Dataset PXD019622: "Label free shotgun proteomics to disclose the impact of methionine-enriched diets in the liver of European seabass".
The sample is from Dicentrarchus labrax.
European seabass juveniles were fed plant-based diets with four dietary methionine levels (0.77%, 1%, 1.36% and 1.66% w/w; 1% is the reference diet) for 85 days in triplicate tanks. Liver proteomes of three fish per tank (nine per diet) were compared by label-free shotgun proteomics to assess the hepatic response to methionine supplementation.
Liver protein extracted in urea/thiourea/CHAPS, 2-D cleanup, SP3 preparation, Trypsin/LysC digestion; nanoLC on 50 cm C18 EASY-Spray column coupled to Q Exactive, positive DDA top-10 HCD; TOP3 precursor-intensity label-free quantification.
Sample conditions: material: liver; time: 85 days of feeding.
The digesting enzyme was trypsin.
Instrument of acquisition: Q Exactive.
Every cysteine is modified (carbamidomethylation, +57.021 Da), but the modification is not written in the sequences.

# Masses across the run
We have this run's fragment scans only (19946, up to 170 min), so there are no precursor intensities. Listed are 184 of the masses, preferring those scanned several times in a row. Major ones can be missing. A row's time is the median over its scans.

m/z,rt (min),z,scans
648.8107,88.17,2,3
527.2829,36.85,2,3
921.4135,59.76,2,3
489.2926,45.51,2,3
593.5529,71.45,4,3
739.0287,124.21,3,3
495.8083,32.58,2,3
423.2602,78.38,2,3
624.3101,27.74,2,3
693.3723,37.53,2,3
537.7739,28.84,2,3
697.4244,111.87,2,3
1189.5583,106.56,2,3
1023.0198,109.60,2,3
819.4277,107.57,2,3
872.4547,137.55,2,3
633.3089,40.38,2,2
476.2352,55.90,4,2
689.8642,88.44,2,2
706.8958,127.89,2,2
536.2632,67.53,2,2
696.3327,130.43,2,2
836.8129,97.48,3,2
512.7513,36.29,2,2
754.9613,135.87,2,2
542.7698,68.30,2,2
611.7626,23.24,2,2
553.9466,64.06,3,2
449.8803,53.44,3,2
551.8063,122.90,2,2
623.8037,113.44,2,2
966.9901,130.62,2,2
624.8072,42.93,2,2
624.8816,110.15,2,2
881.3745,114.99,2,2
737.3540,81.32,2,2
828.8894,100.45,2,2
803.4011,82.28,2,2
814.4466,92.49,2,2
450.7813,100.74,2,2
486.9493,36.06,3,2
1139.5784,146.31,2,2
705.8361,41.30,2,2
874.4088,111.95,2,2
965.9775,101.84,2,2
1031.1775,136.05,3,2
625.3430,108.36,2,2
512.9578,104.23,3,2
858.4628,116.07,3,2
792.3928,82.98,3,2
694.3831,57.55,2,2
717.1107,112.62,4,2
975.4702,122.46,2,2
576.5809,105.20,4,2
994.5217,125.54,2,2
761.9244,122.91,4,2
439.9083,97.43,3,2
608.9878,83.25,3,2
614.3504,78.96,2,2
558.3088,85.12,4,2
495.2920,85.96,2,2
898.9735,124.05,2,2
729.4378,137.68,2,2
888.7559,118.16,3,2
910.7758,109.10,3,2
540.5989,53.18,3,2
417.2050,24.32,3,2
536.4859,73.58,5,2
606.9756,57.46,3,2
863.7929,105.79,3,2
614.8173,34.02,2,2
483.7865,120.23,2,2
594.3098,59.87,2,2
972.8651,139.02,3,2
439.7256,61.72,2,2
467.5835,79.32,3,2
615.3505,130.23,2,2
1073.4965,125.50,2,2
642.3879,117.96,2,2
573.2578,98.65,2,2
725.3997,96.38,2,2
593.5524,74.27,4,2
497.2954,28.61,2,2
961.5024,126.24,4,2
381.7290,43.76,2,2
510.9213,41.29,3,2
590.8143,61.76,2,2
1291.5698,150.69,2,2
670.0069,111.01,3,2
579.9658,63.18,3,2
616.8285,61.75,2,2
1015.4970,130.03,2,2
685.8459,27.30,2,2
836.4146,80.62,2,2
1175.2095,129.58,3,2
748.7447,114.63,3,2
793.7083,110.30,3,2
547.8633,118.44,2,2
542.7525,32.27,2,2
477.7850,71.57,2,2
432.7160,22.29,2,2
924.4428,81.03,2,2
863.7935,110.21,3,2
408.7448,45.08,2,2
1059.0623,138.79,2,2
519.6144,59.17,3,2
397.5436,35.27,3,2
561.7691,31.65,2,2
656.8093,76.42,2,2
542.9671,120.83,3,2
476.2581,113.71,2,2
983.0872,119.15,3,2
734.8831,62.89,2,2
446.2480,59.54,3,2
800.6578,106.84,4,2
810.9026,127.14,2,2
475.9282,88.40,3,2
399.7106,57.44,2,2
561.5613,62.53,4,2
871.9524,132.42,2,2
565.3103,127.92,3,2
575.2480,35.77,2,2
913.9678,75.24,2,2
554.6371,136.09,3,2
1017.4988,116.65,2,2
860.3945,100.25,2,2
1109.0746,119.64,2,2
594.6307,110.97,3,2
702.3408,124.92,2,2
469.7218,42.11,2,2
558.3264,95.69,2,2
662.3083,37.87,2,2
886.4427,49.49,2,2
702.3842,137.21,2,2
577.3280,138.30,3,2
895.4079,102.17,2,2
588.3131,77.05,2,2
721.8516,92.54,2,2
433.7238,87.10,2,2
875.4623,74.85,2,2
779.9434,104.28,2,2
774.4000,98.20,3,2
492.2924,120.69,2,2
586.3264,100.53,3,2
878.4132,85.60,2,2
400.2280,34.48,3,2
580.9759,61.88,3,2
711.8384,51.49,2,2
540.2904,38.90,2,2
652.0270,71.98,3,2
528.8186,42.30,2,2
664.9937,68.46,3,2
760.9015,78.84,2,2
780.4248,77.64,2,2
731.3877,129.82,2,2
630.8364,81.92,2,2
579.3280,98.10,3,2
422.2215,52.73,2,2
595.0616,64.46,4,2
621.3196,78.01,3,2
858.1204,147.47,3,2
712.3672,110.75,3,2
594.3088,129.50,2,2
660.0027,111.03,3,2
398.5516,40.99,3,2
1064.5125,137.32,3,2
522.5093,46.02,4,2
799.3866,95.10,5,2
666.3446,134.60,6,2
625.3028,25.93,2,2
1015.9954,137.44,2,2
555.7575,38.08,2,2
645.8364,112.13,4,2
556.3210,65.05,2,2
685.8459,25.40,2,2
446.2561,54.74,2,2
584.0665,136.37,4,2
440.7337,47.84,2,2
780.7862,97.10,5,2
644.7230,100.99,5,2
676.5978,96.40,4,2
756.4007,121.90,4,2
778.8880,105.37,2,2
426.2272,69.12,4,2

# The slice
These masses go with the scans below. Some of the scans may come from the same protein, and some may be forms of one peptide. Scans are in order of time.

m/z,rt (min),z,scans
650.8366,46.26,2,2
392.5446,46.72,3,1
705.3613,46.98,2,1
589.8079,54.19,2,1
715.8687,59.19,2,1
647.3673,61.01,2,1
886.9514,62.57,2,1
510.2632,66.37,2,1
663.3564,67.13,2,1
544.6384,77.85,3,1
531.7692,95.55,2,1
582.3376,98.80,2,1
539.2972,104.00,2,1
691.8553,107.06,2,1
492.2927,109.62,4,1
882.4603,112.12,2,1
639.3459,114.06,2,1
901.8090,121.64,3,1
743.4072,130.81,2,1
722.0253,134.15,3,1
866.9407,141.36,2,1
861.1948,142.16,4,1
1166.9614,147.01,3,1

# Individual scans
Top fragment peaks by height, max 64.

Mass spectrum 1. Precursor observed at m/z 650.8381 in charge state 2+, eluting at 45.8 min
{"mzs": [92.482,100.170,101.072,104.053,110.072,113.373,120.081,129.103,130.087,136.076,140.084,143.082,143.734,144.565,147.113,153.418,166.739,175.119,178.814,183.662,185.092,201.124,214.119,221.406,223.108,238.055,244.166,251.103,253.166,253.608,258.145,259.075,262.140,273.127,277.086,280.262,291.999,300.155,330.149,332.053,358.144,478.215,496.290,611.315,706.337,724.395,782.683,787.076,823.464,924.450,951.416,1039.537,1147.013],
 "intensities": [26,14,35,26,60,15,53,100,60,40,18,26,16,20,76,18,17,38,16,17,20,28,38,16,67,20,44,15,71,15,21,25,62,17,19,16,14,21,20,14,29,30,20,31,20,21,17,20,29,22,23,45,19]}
Best match: LRPEDIVSEDK (confidence 0.99)
From: Calpastatin (ICAL, E6ZG10)
What each peak is: 129.103 [y1-H2O] | 130.087 [y1-NH3] | 147.113 [y1] | 253.166 [b2-NH3] | 262.140 [y2] | 478.215 [y4] | 496.290 [b4] | 611.315 [b5] | 724.395 [b6] | 823.464 [b7] | 1039.537 [b9]

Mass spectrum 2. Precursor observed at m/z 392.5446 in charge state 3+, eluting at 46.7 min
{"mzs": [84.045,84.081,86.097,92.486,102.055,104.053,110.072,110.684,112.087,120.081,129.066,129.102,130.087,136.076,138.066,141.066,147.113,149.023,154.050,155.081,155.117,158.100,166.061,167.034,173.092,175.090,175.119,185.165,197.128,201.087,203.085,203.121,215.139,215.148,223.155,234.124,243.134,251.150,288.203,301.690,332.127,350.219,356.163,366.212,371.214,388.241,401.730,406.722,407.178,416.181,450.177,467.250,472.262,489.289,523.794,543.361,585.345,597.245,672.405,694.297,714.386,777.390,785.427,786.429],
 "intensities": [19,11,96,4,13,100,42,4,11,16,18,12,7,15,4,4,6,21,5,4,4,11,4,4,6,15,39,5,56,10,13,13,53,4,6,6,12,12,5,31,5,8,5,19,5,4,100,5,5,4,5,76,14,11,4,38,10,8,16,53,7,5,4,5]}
Best match: EIMAELTGRR (confidence 0.99)
From: Pyruvate dehydrogenase E1 component subunit alpha (pdha1a, A0A8C4E3L1)
What each peak is: 84.045 [E-H2O immonium] | 86.097 [L/I immonium] | 102.055 [a1] | 104.053 [M immonium] | 112.087 [R-NH3 immonium] | 173.092 [AE-CO internal] | 175.090 [MA-CO internal] | 175.119 [y1] | 201.087 [AE internal] | 203.085 [MA internal] | 215.139 [a2] | 243.134 [b2] | 301.690 [y5²⁺] | 332.127 [MAE internal] | 356.163 [b3-H2O] | 366.212 [y6²⁺] | 371.214 [y3-NH3] | 388.241 [y3] | 401.730 [y7²⁺] | 467.250 [y8²⁺] | 472.262 [y4-NH3] | 489.289 [y4] | 523.794 [y9²⁺] | 585.345 [y5-NH3] | 714.386 [y6-NH3] | 785.427 [y7-NH3]

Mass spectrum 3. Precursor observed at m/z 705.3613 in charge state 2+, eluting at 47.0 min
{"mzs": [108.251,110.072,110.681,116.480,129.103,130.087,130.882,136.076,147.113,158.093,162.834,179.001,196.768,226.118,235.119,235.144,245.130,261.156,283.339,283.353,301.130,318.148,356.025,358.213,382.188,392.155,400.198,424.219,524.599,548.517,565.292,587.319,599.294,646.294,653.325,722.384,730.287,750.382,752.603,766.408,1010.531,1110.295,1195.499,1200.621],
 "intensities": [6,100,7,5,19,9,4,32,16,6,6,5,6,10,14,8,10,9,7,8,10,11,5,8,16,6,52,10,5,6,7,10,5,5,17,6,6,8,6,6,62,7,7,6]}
Best match: VYHPFITGAYNK (confidence 0.99)
From: Vigilin (hdlbpa, A0A8C4IMB9)
What each peak is: 110.072 [H immonium] | 129.103 [y1-H2O] | 130.087 [y1-NH3] | 136.076 [Y immonium] | 147.113 [y1] | 235.119 [HP internal] | 235.144 [a2] | 245.130 [b2-H2O] | 261.156 [y2] | 301.130 [YH internal] | 358.213 [PFI internal] | 382.188 [b3-H2O] | 400.198 [b3] | 424.219 [y3] | 565.292 [y10-H2O²⁺] | 587.319 [PFITGA internal] | 653.325 [y6] | 766.408 [y7] | 1010.531 [y9]

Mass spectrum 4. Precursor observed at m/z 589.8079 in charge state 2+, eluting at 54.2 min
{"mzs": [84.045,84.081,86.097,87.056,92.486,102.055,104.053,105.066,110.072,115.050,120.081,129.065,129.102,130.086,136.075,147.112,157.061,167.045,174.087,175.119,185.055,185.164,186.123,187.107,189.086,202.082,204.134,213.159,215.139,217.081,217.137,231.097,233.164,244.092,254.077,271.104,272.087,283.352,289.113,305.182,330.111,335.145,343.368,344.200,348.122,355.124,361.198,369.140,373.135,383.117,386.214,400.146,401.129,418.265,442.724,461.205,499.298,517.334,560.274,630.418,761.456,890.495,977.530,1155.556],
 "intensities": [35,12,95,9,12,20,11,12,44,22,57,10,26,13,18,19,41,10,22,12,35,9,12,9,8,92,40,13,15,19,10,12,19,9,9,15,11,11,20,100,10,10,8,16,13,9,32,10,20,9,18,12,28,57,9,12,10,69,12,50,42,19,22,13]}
Best match: SNSEMIVITGK (confidence 0.99)
From: Vigilin (hdlbpa, A0A8C4IMB9)
What each peak is: 84.045 [E-H2O immonium] | 84.081 [K-NH3 immonium] | 86.097 [L/I immonium] | 87.056 [N immonium] | 102.055 [E immonium] | 104.053 [M immonium] | 129.102 [y1-H2O] | 130.086 [y1-NH3] | 147.112 [y1] | 174.087 [a2] | 185.055 [b2-NH3] | 185.164 [IV-CO internal] | 186.123 [y2-H2O] | 187.107 [y2-NH3] | 189.086 [SE-CO internal] | 202.082 [b2] | 204.134 [y2] | 213.159 [IV internal] | 215.139 [IT internal] | 217.081 [SE internal] | 271.104 [b3-H2O] | 272.087 [b3-NH3] | 289.113 [b3] | 305.182 [y3] | 330.111 [SEM-H2O internal] | 344.200 [MIV internal] | 348.122 [SEM internal] | 400.146 [b4-H2O] | 401.129 [b4-NH3] | 418.265 [y4] | 461.205 [SEMI internal] | 517.334 [y5] | 630.418 [y6] | 761.456 [y7] | 890.495 [y8] | 977.530 [y9]

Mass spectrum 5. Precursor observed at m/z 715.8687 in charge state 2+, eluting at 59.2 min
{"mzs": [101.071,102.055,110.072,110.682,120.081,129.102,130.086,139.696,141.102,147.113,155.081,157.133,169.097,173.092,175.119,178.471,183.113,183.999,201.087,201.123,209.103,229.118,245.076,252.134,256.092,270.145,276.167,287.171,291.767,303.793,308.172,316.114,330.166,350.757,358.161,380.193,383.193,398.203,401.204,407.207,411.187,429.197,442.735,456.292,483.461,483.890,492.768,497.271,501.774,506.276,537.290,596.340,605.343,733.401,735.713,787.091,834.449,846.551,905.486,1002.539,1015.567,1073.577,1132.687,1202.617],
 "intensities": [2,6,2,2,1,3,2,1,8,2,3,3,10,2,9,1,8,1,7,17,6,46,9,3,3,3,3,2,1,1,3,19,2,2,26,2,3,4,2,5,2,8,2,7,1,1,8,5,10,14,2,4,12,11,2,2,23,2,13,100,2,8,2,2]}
Best match: LDEAPATQVVMTR (confidence 0.99)
From: Pyruvate dehydrogenase E1 component subunit alpha (pdha1a, A0A8C4E3L1)
What each peak is: 101.071 [Q immonium] | 102.055 [E immonium] | 141.102 [AP-CO internal] | 155.081 [AT-H2O internal] | 169.097 [AP internal] | 173.092 [AT internal] | 175.119 [y1] | 201.087 [EA internal] | 201.123 [a2] | 229.118 [b2] | 245.076 [DE internal] | 252.134 [PAT-H2O internal] | 270.145 [PAT internal] | 276.167 [y2] | 316.114 [DEA internal] | 330.166 [a3] | 358.161 [b3] | 398.203 [PATQ internal] | 401.204 [a4] | 407.207 [y3] | 411.187 [b4-H2O] | 429.197 [b4] | 492.768 [y9-H2O²⁺] | 497.271 [PATQV internal] | 501.774 [y9²⁺] | 506.276 [y4] | 537.290 [y10²⁺] | 596.340 [PATQVV internal] | 605.343 [y5] | 733.401 [y6] | 834.449 [y7] | 905.486 [y8] | 1002.539 [y9] | 1073.577 [y10] | 1202.617 [y11]

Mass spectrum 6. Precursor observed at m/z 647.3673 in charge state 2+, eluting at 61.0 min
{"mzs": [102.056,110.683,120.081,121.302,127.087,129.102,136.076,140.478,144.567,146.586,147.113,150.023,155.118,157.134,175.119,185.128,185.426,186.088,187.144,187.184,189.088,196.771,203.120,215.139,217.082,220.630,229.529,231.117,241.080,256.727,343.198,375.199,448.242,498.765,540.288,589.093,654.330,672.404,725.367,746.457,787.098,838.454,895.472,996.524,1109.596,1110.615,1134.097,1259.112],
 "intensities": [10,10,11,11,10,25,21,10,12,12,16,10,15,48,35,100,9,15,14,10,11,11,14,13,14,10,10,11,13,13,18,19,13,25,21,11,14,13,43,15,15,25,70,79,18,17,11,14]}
Best match: IAITGLANHLDR (confidence 0.99)
From: Vigilin (hdlbpa, A0A8C4IMB9)
What each peak is: 157.134 [a2] | 175.119 [y1] | 185.128 [b2] | 186.088 [AN internal] | 187.144 [IT-CO internal] | 215.139 [IT internal] | 343.198 [AITG internal] | 448.242 [y8²⁺] | 498.765 [y9²⁺] | 540.288 [y4] | 654.330 [y5] | 725.367 [y6] | 838.454 [y7] | 895.472 [y8] | 996.524 [y9] | 1109.596 [y10]

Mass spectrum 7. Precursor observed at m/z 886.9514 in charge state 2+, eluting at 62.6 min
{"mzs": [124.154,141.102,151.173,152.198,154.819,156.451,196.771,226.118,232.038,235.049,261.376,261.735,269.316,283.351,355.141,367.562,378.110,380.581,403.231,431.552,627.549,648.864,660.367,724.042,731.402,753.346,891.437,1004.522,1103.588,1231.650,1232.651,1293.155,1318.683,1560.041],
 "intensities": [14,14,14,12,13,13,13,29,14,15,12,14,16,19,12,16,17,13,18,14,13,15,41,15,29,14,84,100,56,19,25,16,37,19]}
Best match: TAGPQSQVLCAGTVVER (confidence 0.99)
From: Alpha-adducin (add1, A0A8P4FZW2)
What each peak is: 226.118 [PQ internal] | 403.231 [y3] | 660.367 [y6] | 731.402 [y7] | 891.437 [y8] | 1004.522 [y9] | 1103.588 [y10] | 1231.650 [y11] | 1232.651 [y11 13C] | 1318.683 [y12]

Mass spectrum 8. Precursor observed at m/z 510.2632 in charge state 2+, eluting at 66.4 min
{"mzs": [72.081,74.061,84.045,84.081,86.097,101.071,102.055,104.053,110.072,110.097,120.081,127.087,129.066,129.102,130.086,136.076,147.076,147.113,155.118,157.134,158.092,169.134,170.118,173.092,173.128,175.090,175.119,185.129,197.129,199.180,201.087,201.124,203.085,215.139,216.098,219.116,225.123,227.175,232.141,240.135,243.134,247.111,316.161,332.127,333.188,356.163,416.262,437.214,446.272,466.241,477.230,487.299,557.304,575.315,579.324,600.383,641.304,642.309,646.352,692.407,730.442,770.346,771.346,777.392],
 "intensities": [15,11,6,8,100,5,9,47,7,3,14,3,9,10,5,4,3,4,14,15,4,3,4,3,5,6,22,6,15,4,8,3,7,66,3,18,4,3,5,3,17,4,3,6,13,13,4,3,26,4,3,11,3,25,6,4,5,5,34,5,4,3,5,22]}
Relative to scan 2, this peptide measures about 156.10 Da lighter. Recurring here: that scan's b2 and y1. Shifted by that mass: that scan's y3 to 232.141 (y2 here), y4 to 333.188 (y3 here).
Best match: EIMAELTGR (confidence 0.99)
From: Pyruvate dehydrogenase E1 component subunit alpha (pdha1a, A0A8C4E3L1)
What each peak is: 74.061 [T immonium] | 84.045 [E-H2O immonium] | 86.097 [L/I immonium] | 102.055 [a1] | 104.053 [M immonium] | 158.092 [y1-NH3] | 173.092 [AE-CO internal] | 175.090 [MA-CO internal] | 175.119 [y1] | 201.087 [AE internal] | 203.085 [MA internal] | 215.139 [a2] | 225.123 [b2-H2O] | 232.141 [y2] | 243.134 [b2] | 316.161 [y3-NH3] | 332.127 [MAE internal] | 333.188 [y3] | 356.163 [b3-H2O] | 446.272 [y4] | 557.304 [y5-H2O] | 575.315 [y5] | 646.352 [y6] | 777.392 [y7]

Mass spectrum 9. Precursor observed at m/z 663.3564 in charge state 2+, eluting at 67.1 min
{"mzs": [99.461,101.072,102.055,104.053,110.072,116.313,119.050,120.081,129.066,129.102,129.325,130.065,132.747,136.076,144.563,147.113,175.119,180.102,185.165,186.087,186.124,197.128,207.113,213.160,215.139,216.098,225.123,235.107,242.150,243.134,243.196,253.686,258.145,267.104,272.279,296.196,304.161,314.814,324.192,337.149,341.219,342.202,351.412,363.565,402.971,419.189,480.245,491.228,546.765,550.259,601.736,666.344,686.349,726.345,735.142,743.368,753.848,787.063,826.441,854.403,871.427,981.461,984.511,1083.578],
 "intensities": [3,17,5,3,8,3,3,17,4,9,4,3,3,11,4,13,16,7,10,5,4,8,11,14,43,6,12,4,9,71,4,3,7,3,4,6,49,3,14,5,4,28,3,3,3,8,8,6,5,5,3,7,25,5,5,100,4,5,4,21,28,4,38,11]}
Best match: ELVLQGPAVDER (confidence 0.99)
From: Leucine rich repeat containing 47 (lrrc47, A0A8C4E8M6)
What each peak is: 101.072 [Q immonium] | 102.055 [a1] | 175.119 [y1] | 185.165 [LV-CO internal] | 186.087 [QG internal] | 213.160 [LV internal] | 215.139 [a2] | 225.123 [b2-H2O] | 242.150 [LQ internal] | 243.134 [b2] | 304.161 [y2] | 324.192 [b3-H2O] | 341.219 [VLQ internal] | 342.202 [b3] | 419.189 [y3] | 686.349 [y6] | 726.345 [y7-NH3] | 743.368 [y7] | 854.403 [y8-NH3] | 871.427 [y8] | 984.511 [y9] | 1083.578 [y10]

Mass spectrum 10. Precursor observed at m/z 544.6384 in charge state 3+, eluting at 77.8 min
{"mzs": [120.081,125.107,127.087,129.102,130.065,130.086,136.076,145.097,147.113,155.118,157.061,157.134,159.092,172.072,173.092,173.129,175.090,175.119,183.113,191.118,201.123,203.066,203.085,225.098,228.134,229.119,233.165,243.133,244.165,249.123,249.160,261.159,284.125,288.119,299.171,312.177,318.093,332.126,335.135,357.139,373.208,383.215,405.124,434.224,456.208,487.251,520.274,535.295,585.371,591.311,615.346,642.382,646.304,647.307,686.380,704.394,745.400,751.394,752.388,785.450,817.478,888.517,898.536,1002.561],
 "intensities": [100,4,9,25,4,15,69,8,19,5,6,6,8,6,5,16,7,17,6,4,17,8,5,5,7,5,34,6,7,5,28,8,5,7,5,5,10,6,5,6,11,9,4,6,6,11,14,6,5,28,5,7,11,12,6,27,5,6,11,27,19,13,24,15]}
Best match: LFTADSVIGLKNPEK (confidence 0.99)
From: Coatomer subunit delta (arcn1b, A0A8C4DWD4)
What each peak is: 120.081 [F immonium] | 129.102 [y1-H2O] | 130.086 [y1-NH3] | 147.113 [y1] | 233.165 [a2] | 261.159 [b2] | 288.119 [TAD internal] | 299.171 [y5-H2O²⁺] | 373.208 [y3] | 487.251 [y4] | 615.346 [y5] | 686.380 [y13²⁺] | 751.394 [y14-NH3²⁺] | 785.450 [y7] | 898.536 [y8]

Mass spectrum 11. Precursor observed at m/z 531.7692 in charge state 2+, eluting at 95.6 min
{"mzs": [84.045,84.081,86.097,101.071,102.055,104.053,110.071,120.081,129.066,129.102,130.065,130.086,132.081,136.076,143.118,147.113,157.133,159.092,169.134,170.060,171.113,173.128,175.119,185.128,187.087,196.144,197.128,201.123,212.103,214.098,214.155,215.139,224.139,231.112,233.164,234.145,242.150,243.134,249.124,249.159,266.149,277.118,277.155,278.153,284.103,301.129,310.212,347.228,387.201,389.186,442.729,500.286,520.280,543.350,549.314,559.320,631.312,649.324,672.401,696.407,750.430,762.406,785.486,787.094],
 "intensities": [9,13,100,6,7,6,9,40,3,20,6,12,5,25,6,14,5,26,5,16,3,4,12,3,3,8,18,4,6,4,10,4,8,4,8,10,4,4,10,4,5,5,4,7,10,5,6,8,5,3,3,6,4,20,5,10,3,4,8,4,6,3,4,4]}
Best match: WNLELEMK (confidence 0.99)
From: Vacuolar protein sorting-associated protein 13C (A0A8P4GEK0)
What each peak is: 84.045 [E-H2O immonium] | 84.081 [K-NH3 immonium] | 86.097 [L/I immonium] | 102.055 [E immonium] | 104.053 [M immonium] | 129.102 [y1-H2O] | 130.086 [y1-NH3] | 147.113 [y1] | 159.092 [W immonium] | 278.153 [y2] | 284.103 [b2-NH3] | 301.129 [b2] | 389.186 [y3-H2O] | 520.280 [y4] | 631.312 [y5-H2O] | 649.324 [y5] | 762.406 [y6]

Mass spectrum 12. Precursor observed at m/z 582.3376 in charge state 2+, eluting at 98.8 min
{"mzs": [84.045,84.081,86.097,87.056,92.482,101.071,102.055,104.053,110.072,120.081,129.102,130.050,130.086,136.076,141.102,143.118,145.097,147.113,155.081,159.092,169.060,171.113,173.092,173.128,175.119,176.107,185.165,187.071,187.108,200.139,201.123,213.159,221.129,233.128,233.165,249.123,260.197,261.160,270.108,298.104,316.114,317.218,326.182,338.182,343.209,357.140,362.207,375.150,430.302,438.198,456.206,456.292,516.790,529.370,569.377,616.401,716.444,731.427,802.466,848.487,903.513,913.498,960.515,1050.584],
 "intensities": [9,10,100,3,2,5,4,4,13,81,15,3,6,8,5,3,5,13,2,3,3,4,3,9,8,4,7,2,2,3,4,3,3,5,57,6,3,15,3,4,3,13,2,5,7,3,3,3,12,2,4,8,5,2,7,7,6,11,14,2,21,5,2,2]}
Relative to scan 10, the neutral mass is about 468.23 Da lighter. Shared peaks include scan 10's b2 and y1. Shifted by that mass: scan 10's y7 to 317.218 (y3 here), y8 to 430.302 (y4 here).
Best match: LFTADSVIGLK (confidence 0.99)
From: Coatomer subunit delta (arcn1b, A0A8C4DWD4)
What each peak is: 84.081 [K-NH3 immonium] | 86.097 [L/I immonium] | 120.081 [F immonium] | 129.102 [y1-H2O] | 130.086 [y1-NH3] | 143.118 [IG-CO internal] | 145.097 [TA-CO internal] | 147.113 [y1] | 155.081 [TA-H2O internal] | 171.113 [IG internal] | 173.092 [TA internal] | 185.165 [VI-CO internal] | 187.071 [AD internal] | 187.108 [SV internal] | 213.159 [VI internal] | 221.129 [FT-CO internal] | 233.165 [a2] | 249.123 [FT internal] | 260.197 [y2] | 261.160 [b2] | 317.218 [y3] | 362.207 [b3] | 375.150 [TADS internal] | 430.302 [y4] | 516.790 [y10-H2O²⁺] | 529.370 [y5] | 616.401 [y6] | 731.427 [y7] | 802.466 [y8] | 903.513 [y9] | 1050.584 [y10]

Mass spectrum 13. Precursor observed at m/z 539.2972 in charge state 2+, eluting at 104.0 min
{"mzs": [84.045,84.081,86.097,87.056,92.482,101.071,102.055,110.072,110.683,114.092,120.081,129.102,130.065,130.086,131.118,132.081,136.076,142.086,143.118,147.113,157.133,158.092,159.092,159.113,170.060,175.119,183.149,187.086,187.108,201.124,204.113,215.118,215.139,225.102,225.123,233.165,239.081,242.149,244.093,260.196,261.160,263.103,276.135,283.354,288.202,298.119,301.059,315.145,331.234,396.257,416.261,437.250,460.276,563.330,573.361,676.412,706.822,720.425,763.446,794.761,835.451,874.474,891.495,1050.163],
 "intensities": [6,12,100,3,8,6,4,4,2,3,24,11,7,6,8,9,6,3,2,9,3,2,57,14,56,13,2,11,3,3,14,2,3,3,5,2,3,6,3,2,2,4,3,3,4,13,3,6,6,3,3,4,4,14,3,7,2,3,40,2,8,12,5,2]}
Best match: WQSIFQLR (confidence 0.99)
From: tRNA-dihydrouridine(20a/20b) synthase [NAD(P)+]-like (LOC127362720, A0A8C4DYY7)
What each peak is: 84.045 [Q-NH3 immonium] | 86.097 [L/I immonium] | 101.071 [Q immonium] | 120.081 [F immonium] | 158.092 [y1-NH3] | 159.092 [W immonium] | 175.119 [y1] | 201.124 [SI internal] | 233.165 [IF-CO internal] | 242.149 [QL internal] | 261.160 [IF internal] | 276.135 [FQ internal] | 288.202 [y2] | 298.119 [b2-NH3] | 315.145 [b2] | 416.261 [y3] | 437.250 [y7-H2O²⁺] | 563.330 [y4] | 676.412 [y5] | 763.446 [y6] | 874.474 [y7-NH3] | 891.495 [y7]

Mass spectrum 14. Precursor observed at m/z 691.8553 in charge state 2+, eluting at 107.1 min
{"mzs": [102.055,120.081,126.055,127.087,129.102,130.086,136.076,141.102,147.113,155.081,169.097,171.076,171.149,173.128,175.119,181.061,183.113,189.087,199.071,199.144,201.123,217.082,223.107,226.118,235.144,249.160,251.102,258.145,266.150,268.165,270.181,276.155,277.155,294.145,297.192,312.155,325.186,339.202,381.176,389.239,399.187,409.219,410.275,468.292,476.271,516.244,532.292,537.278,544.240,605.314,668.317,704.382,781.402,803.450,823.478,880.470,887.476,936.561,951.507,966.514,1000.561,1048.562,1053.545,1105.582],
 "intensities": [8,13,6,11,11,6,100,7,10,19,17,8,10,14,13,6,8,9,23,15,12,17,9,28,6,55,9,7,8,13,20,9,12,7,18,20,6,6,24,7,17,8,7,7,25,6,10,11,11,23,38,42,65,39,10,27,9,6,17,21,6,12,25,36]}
Best match: ESLSYVVESLEK (confidence 0.99)
From: Rho GTPase-activating protein 35 (arhgap35a, A0A8C4GEF6)
What each peak is: 102.055 [a1] | 129.102 [y1-H2O] | 130.086 [y1-NH3] | 136.076 [Y immonium] | 147.113 [y1] | 189.087 [a2] | 199.071 [b2-H2O] | 217.082 [b2] | 258.145 [y2-H2O] | 276.155 [y2] | 312.155 [b3-H2O] | 389.239 [y3] | 399.187 [b4-H2O] | 476.271 [y4] | 605.314 [y5] | 704.382 [y6] | 803.450 [y7] | 966.514 [y8] | 1053.545 [y9]
Probably mixed in: YLGPAVLMQAYR [z=2] - 175.119 [y1] | 277.155 [b2] | 409.219 [y3] | 537.278 [y4] | 668.317 [y5] | 781.402 [y6] | 880.470 [y7] | 951.507 [y8] | 1048.562 [y9] | 1105.582 [y10]

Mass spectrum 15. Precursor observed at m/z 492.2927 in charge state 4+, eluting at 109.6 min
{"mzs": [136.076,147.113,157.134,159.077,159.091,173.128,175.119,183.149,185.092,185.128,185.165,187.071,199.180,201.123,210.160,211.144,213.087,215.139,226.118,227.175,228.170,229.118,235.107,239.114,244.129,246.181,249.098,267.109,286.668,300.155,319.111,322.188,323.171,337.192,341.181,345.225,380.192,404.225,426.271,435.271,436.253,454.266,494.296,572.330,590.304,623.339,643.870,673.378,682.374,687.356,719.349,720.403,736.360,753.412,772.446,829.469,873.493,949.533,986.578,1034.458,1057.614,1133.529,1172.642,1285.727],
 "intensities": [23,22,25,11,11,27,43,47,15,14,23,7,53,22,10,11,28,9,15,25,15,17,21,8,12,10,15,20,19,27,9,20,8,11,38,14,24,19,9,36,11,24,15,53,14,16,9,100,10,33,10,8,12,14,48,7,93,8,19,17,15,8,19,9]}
Best match: KVPDKLLDALTVTHLFR (confidence 0.99)
From: a variant or close relative of Proteasome subunit alpha type (LOC127368311, A0A8P4GGS9)
What each peak is: 175.119 [y1] | 210.160 [b2-H2O] | 211.144 [b2-NH3] | 228.170 [b2] | 286.668 [y4²⁺] | 300.155 [LDA internal] | 322.188 [y2] | 337.192 [y5²⁺] | 341.181 [PDK internal] | 435.271 [y3] | 454.266 [PDKL internal] | 572.330 [y4] | 673.378 [y5] | 682.374 [PDKLLD internal] | 772.446 [y6] | 873.493 [y7] | 986.578 [y8] | 1057.614 [y9] | 1172.642 [y10] | 1285.727 [y11]

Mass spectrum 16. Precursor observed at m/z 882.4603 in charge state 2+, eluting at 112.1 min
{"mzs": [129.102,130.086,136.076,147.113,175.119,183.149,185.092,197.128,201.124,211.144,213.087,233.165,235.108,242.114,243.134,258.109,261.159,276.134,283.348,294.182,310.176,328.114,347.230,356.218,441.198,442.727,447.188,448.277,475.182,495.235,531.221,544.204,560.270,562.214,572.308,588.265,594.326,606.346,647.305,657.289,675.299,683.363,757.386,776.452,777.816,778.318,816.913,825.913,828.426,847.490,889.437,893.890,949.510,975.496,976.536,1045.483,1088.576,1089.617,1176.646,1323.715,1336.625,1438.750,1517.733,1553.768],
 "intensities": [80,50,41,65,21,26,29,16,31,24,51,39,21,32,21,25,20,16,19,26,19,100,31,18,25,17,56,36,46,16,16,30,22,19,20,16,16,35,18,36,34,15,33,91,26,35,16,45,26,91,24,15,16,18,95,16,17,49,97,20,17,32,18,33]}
Best match: IPDDFSLEAGLSATTVK (confidence 0.99)
From: Calpastatin (ICAL, E6ZG10)
What each peak is: 129.102 [y1-H2O] | 130.086 [y1-NH3] | 147.113 [y1] | 183.149 [a2] | 185.092 [PD-CO internal] | 201.124 [SL internal] | 211.144 [b2] | 213.087 [PD internal] | 235.108 [FS internal] | 243.134 [LE internal] | 258.109 [EAG internal] | 328.114 [PDD internal] | 347.230 [y3] | 441.198 [b4] | 448.277 [y4] | 475.182 [PDDF internal] | 560.270 [a5] | 562.214 [PDDFS internal] | 588.265 [b5] | 606.346 [y6] | 647.305 [a6] | 657.289 [b6-H2O] | 675.299 [b6] | 776.452 [y8] | 816.913 [y16-H2O²⁺] | 825.913 [y16²⁺] | 847.490 [y9] | 976.536 [y10] | 1045.483 [b10] | 1089.617 [y11] | 1176.646 [y12] | 1323.715 [y13] | 1438.750 [y14] | 1553.768 [y15]

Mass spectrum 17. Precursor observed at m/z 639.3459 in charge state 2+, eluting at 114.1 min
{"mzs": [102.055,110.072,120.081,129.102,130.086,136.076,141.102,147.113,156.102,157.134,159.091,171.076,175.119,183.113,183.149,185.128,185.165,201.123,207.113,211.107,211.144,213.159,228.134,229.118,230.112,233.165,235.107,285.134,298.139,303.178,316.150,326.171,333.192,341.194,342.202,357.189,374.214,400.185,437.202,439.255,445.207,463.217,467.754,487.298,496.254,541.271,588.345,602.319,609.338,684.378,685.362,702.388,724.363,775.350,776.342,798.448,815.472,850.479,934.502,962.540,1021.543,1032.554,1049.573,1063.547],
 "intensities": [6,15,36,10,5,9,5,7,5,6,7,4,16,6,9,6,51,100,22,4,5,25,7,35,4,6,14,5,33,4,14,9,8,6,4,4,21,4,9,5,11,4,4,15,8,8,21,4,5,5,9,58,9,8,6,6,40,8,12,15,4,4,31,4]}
Best match: DISFLNTIAQR (confidence 0.99)
From: Uncharacterized protein (A0A8P4G7F0)
What each peak is: 120.081 [F immonium] | 157.134 [IA-CO internal] | 175.119 [y1] | 185.128 [IA internal] | 201.123 [a2] | 207.113 [SF-CO internal] | 211.107 [b2-H2O] | 228.134 [LN internal] | 229.118 [b2] | 235.107 [SF internal] | 298.139 [b3-H2O] | 303.178 [y2] | 316.150 [b3] | 357.189 [y3-NH3] | 374.214 [y3] | 445.207 [b4-H2O] | 463.217 [b4] | 487.298 [y4] | 588.345 [y5] | 684.378 [y6-H2O] | 685.362 [y6-NH3] | 702.388 [y6] | 798.448 [y7-NH3] | 815.472 [y7] | 962.540 [y8] | 1032.554 [y9-NH3] | 1049.573 [y9]

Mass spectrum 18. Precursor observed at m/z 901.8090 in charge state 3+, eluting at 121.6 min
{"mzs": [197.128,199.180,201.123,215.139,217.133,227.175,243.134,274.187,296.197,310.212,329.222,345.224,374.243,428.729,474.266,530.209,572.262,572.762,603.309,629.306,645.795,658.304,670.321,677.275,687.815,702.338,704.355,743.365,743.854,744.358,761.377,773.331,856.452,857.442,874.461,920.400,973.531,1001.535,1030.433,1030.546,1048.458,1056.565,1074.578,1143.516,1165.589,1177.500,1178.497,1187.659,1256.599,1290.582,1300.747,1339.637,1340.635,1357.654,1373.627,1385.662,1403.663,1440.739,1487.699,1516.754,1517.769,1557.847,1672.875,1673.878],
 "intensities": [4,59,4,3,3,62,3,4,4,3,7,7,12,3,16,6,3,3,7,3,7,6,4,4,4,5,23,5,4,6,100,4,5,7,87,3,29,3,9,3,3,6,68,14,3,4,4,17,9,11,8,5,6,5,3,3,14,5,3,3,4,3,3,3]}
Best match: IIFPTSEDKDQELITVIGTEEAVR (confidence 0.99)
From: Vigilin (hdlbpa, A0A8C4IMB9)
What each peak is: 197.128 [IT-H2O internal] | 199.180 [a2] | 201.123 [TV internal] | 215.139 [IT internal] | 227.175 [b2] | 243.134 [EL internal] | 274.187 [y2] | 345.224 [y3] | 374.243 [b3] | 428.729 [y8-H2O²⁺] | 474.266 [y4] | 530.209 [PTSED internal] | 603.309 [y5] | 629.306 [b11-NH3²⁺] | 658.304 [PTSEDK internal] | 702.338 [b12²⁺] | 704.355 [y6] | 743.365 [y7-H2O] | 744.358 [y7-NH3] | 761.377 [y7] | 856.452 [y8-H2O] | 857.442 [y8-NH3] | 874.461 [y8] | 973.531 [y9] | 1056.565 [y10-H2O] | 1074.578 [y10] | 1165.589 [y21²⁺] | 1187.659 [y11] | 1300.747 [y12] | 1385.662 [b12-H2O] | 1403.663 [b12] | 1516.754 [b13] | 1517.769 [b13 13C] | 1557.847 [y14] | 1672.875 [y15] | 1673.878 [y15 13C]

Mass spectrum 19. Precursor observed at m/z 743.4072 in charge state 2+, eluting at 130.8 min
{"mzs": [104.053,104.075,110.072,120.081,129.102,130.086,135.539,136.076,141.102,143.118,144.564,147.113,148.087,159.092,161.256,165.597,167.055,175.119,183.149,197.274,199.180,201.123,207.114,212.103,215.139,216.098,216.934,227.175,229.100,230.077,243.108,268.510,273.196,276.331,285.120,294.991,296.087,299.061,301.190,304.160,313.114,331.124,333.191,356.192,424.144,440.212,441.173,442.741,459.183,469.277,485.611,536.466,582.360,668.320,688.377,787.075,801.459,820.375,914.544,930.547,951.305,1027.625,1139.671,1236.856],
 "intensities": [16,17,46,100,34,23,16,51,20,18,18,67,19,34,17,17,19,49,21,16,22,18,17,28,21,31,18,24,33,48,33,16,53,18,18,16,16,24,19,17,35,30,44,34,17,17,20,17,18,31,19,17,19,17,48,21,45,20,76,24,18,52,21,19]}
Best match: DNTQLLINQIWK (confidence 0.99)
From: a variant or close relative of Ribosome biogenesis regulatory protein (A0A8C4DNX3)
What each peak is: 129.102 [y1-H2O] | 130.086 [y1-NH3] | 147.113 [y1] | 159.092 [W immonium] | 230.077 [b2] | 313.114 [b3-H2O] | 331.124 [b3] | 333.191 [y2] | 356.192 [INQ internal] | 441.173 [b4-H2O] | 459.183 [b4] | 469.277 [LINQ internal] | 668.320 [b6-NH3] | 688.377 [y5] | 801.459 [y6] | 914.544 [y7] | 1027.625 [y8]

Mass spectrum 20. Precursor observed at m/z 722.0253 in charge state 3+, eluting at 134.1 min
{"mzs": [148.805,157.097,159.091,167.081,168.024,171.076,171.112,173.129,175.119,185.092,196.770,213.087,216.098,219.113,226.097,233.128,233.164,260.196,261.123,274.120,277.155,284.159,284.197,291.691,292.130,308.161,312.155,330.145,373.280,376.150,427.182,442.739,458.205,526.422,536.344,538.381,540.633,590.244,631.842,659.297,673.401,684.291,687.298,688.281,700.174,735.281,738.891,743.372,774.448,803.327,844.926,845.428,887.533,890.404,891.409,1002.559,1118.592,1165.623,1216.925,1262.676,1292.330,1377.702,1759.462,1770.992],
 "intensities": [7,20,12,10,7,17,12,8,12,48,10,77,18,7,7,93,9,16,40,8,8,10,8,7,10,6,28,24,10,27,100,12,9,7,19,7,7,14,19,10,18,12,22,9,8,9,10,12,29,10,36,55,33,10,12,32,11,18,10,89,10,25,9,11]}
Best match: GASPYPDVDPYDITHYLLK (confidence 0.99)
From: Macrophage-stimulating protein receptor (LOC127371396, A0A8C4IHT7)
What each peak is: 216.098 [b3] | 260.196 [y2] | 312.155 [PDV internal] | 373.280 [y3] | 376.150 [YPD internal] | 427.182 [PDVD internal] | 458.205 [b5-H2O] | 536.344 [y4] | 631.842 [y10²⁺] | 673.401 [y5] | 687.298 [PYPDVD internal] | 738.891 [y12²⁺] | 774.448 [y6] | 844.926 [y14²⁺] | 845.428 [y14²⁺ 13C] | 887.533 [y7] | 1002.559 [y8] | 1165.623 [y9] | 1262.676 [y10] | 1377.702 [y11]

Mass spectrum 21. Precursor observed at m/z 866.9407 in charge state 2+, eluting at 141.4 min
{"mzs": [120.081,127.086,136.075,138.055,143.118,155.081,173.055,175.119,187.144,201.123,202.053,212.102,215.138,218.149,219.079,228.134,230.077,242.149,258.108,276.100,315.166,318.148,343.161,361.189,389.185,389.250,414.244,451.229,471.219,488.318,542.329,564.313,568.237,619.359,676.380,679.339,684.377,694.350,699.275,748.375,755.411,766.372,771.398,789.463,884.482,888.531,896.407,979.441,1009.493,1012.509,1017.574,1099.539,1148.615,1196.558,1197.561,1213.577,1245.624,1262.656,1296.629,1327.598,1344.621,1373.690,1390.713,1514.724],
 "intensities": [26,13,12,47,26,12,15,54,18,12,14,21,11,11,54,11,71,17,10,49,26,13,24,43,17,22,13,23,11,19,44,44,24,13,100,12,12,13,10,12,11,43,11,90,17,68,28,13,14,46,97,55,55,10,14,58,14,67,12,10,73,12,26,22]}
Best match: DGGLQNMEVLGMVTLR (confidence 0.99)
From: Coatomer subunit delta (arcn1b, A0A8C4DWD4)
What each peak is: 173.055 [b2] | 175.119 [y1] | 187.144 [TL-CO internal] | 201.123 [VT internal] | 215.138 [TL internal] | 228.134 [GGL internal] | 230.077 [b3] | 242.149 [LQ internal] | 315.166 [a4] | 343.161 [b4] | 389.250 [y3] | 471.219 [b5] | 488.318 [y4] | 568.237 [b6-NH3] | 619.359 [y5] | 676.380 [y6] | 699.275 [b7-NH3] | 789.463 [y7] | 888.531 [y8] | 1017.574 [y9] | 1148.615 [y10] | 1245.624 [y11-NH3] | 1262.656 [y11] | 1327.598 [b13-NH3] | 1344.621 [b13] | 1373.690 [y12-NH3] | 1390.713 [y12]
Probably mixed in: AM[Oxidation]GIMNSFVSDIFER [z=2] - 219.079 [b2] | 276.100 [b3] | 389.185 [b4] | 451.229 [y3] | 564.313 [y4] | 679.339 [y5] | 766.372 [y6] | 1012.509 [y8] | 1099.539 [y9] | 1213.577 [y10] | 1514.724 [y13]

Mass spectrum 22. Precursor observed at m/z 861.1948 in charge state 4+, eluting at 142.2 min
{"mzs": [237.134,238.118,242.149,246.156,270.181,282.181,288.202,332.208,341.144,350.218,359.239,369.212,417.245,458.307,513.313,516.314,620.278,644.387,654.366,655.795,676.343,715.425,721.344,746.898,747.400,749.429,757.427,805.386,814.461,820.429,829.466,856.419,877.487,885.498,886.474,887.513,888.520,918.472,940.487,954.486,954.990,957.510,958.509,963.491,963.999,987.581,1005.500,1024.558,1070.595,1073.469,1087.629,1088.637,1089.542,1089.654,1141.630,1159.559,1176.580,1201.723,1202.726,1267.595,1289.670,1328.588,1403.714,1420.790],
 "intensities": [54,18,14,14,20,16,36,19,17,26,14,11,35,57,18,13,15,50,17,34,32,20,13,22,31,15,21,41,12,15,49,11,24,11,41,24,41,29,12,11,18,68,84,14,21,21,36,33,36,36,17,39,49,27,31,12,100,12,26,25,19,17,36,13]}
Best match: HVILGTQQFKPNEFASQINLSMENAWGILR (confidence 0.99)
From: Eukaryotic translation initiation factor 3 subunit D (EIF3D, A0A8P4KGR0)
What each peak is: 237.134 [b2] | 242.149 [QI internal] | 288.202 [y2] | 332.208 [b3-H2O] | 341.144 [PNE internal] | 350.218 [b3] | 458.307 [y4] | 644.387 [y5] | 715.425 [y6] | 746.898 [b13²⁺] | 747.400 [b13²⁺ 13C] | 749.429 [b7] | 820.429 [b14²⁺] | 829.466 [y7] | 877.487 [b8] | 954.486 [b17-H2O²⁺] | 954.990 [b17-NH3²⁺] | 958.509 [y8] | 963.491 [b17²⁺] | 963.999 [b17²⁺ 13C] | 1024.558 [b9] | 1089.542 [y9] | 1159.559 [y10-NH3] | 1176.580 [y10] | 1289.670 [y11] | 1403.714 [y12]

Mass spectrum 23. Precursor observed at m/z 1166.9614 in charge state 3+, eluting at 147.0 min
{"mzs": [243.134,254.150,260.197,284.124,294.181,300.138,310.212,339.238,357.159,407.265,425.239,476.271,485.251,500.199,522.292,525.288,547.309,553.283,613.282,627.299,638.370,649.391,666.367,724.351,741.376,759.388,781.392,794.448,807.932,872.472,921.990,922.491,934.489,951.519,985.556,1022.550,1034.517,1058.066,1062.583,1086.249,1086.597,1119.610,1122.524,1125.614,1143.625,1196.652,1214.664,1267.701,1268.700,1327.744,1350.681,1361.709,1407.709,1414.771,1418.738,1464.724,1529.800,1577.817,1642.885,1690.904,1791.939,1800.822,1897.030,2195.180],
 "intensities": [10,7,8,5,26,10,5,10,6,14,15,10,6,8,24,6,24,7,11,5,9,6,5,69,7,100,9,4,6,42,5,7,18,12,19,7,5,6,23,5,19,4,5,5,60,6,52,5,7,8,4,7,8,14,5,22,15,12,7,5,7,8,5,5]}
Best match: LEPPVLDSDPLKPMAGPVLDSLAGTLLPDASELK (confidence 0.90)
From: Calpastatin (ICAL, E6ZG10)
What each peak is: 243.134 [b2] | 254.150 [GPV internal] | 260.197 [y2] | 284.124 [PDA internal] | 294.181 [PPV internal] | 300.138 [PMA internal] | 310.212 [PVL internal] | 339.238 [PLK internal] | 357.159 [PMAG internal] | 407.265 [PPVL internal] | 425.239 [PVLD internal] | 476.271 [y4] | 500.199 [PDASE internal] | 522.292 [PPVLD internal] | 547.309 [y5] | 553.283 [PMAGPV internal] | 613.282 [PDASEL internal] | 627.299 [PVLDSD internal] | 638.370 [PLKPMA internal] | 649.391 [b6] | 741.376 [y7-H2O] | 759.388 [y7] | 872.472 [y8] | 985.556 [y9] | 1086.249 [y32³⁺] | 1086.597 [y10] | 1125.614 [y11-H2O] | 1143.625 [y11] | 1196.652 [y12-H2O] | 1214.664 [y12] | 1327.744 [y13] | 1414.771 [y14] | 1529.800 [y15] | 1642.885 [y16] | 2195.180 [y22]

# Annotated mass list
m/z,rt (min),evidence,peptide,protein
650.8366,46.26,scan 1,LRPEDIVSEDK,ICAL
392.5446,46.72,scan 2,EIMAELTGRR,pdha1a
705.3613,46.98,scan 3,VYHPFITGAYNK,hdlbpa
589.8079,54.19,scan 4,SNSEMIVITGK,hdlbpa
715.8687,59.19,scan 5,LDEAPATQVVMTR,pdha1a
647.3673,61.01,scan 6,IAITGLANHLDR,hdlbpa
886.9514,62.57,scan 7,TAGPQSQVLCAGTVVER,add1
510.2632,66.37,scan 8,EIMAELTGR,pdha1a
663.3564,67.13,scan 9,ELVLQGPAVDER,lrrc47
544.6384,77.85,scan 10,LFTADSVIGLKNPEK,arcn1b
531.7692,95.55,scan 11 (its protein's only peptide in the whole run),WNLELEMK,Vacuolar protein sorting-associated protein 13C (A0A8P4GEK0) (rests on one peptide)
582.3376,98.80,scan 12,LFTADSVIGLK,arcn1b
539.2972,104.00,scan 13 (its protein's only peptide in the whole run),WQSIFQLR,tRNA-dihydrouridine(20a/20b) synthase [NAD(P)+]-like (A0A8C4DYY7) (rests on one peptide)
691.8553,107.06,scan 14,ESLSYVVESLEK,arhgap35a
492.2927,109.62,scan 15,KVPDKLLDALTVTHLFR,a variant or close relative of Proteasome subunit alpha type (A0A8P4GGS9)
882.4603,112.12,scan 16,IPDDFSLEAGLSATTVK,ICAL
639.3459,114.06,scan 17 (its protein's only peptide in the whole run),DISFLNTIAQR,Uncharacterized protein (A0A8P4G7F0) (rests on one peptide)
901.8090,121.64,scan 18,IIFPTSEDKDQELITVIGTEEAVR,hdlbpa
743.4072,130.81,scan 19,DNTQLLINQIWK,a variant or close relative of Ribosome biogenesis regulatory protein (A0A8C4DNX3)
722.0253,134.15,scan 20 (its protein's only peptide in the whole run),GASPYPDVDPYDITHYLLK,Macrophage-stimulating protein receptor (A0A8C4IHT7) (rests on one peptide)
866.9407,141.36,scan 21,DGGLQNMEVLGMVTLR,arcn1b
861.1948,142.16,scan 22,HVILGTQQFKPNEFASQINLSMENAWGILR,EIF3D
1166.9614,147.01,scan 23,LEPPVLDSDPLKPMAGPVLDSLAGTLLPDASELK,ICAL

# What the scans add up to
- Scans 1, 16 and 23: 3 peptides of Calpastatin (ICAL, E6ZG10). These scans cover residues 426-436, 520-536 and 959-992 of its 1020 residues.
- Scans 2, 5 and 8: 3 peptides of Pyruvate dehydrogenase E1 component subunit alpha (pdha1a, A0A8C4E3L1). These scans cover residues 46-58 and 133-142 of its 390 residues.
- Scans 3, 4, 6 and 18: 4 peptides of Vigilin (hdlbpa, A0A8C4IMB9). These scans cover residues 230-241, 620-630, 759-782 and 1015-1026 of its 1280 residues.
- Scans 10, 12 and 21: 3 peptides of Coatomer subunit delta (arcn1b, A0A8C4DWD4). These scans cover residues 311-326 and 359-373 of its 533 residues.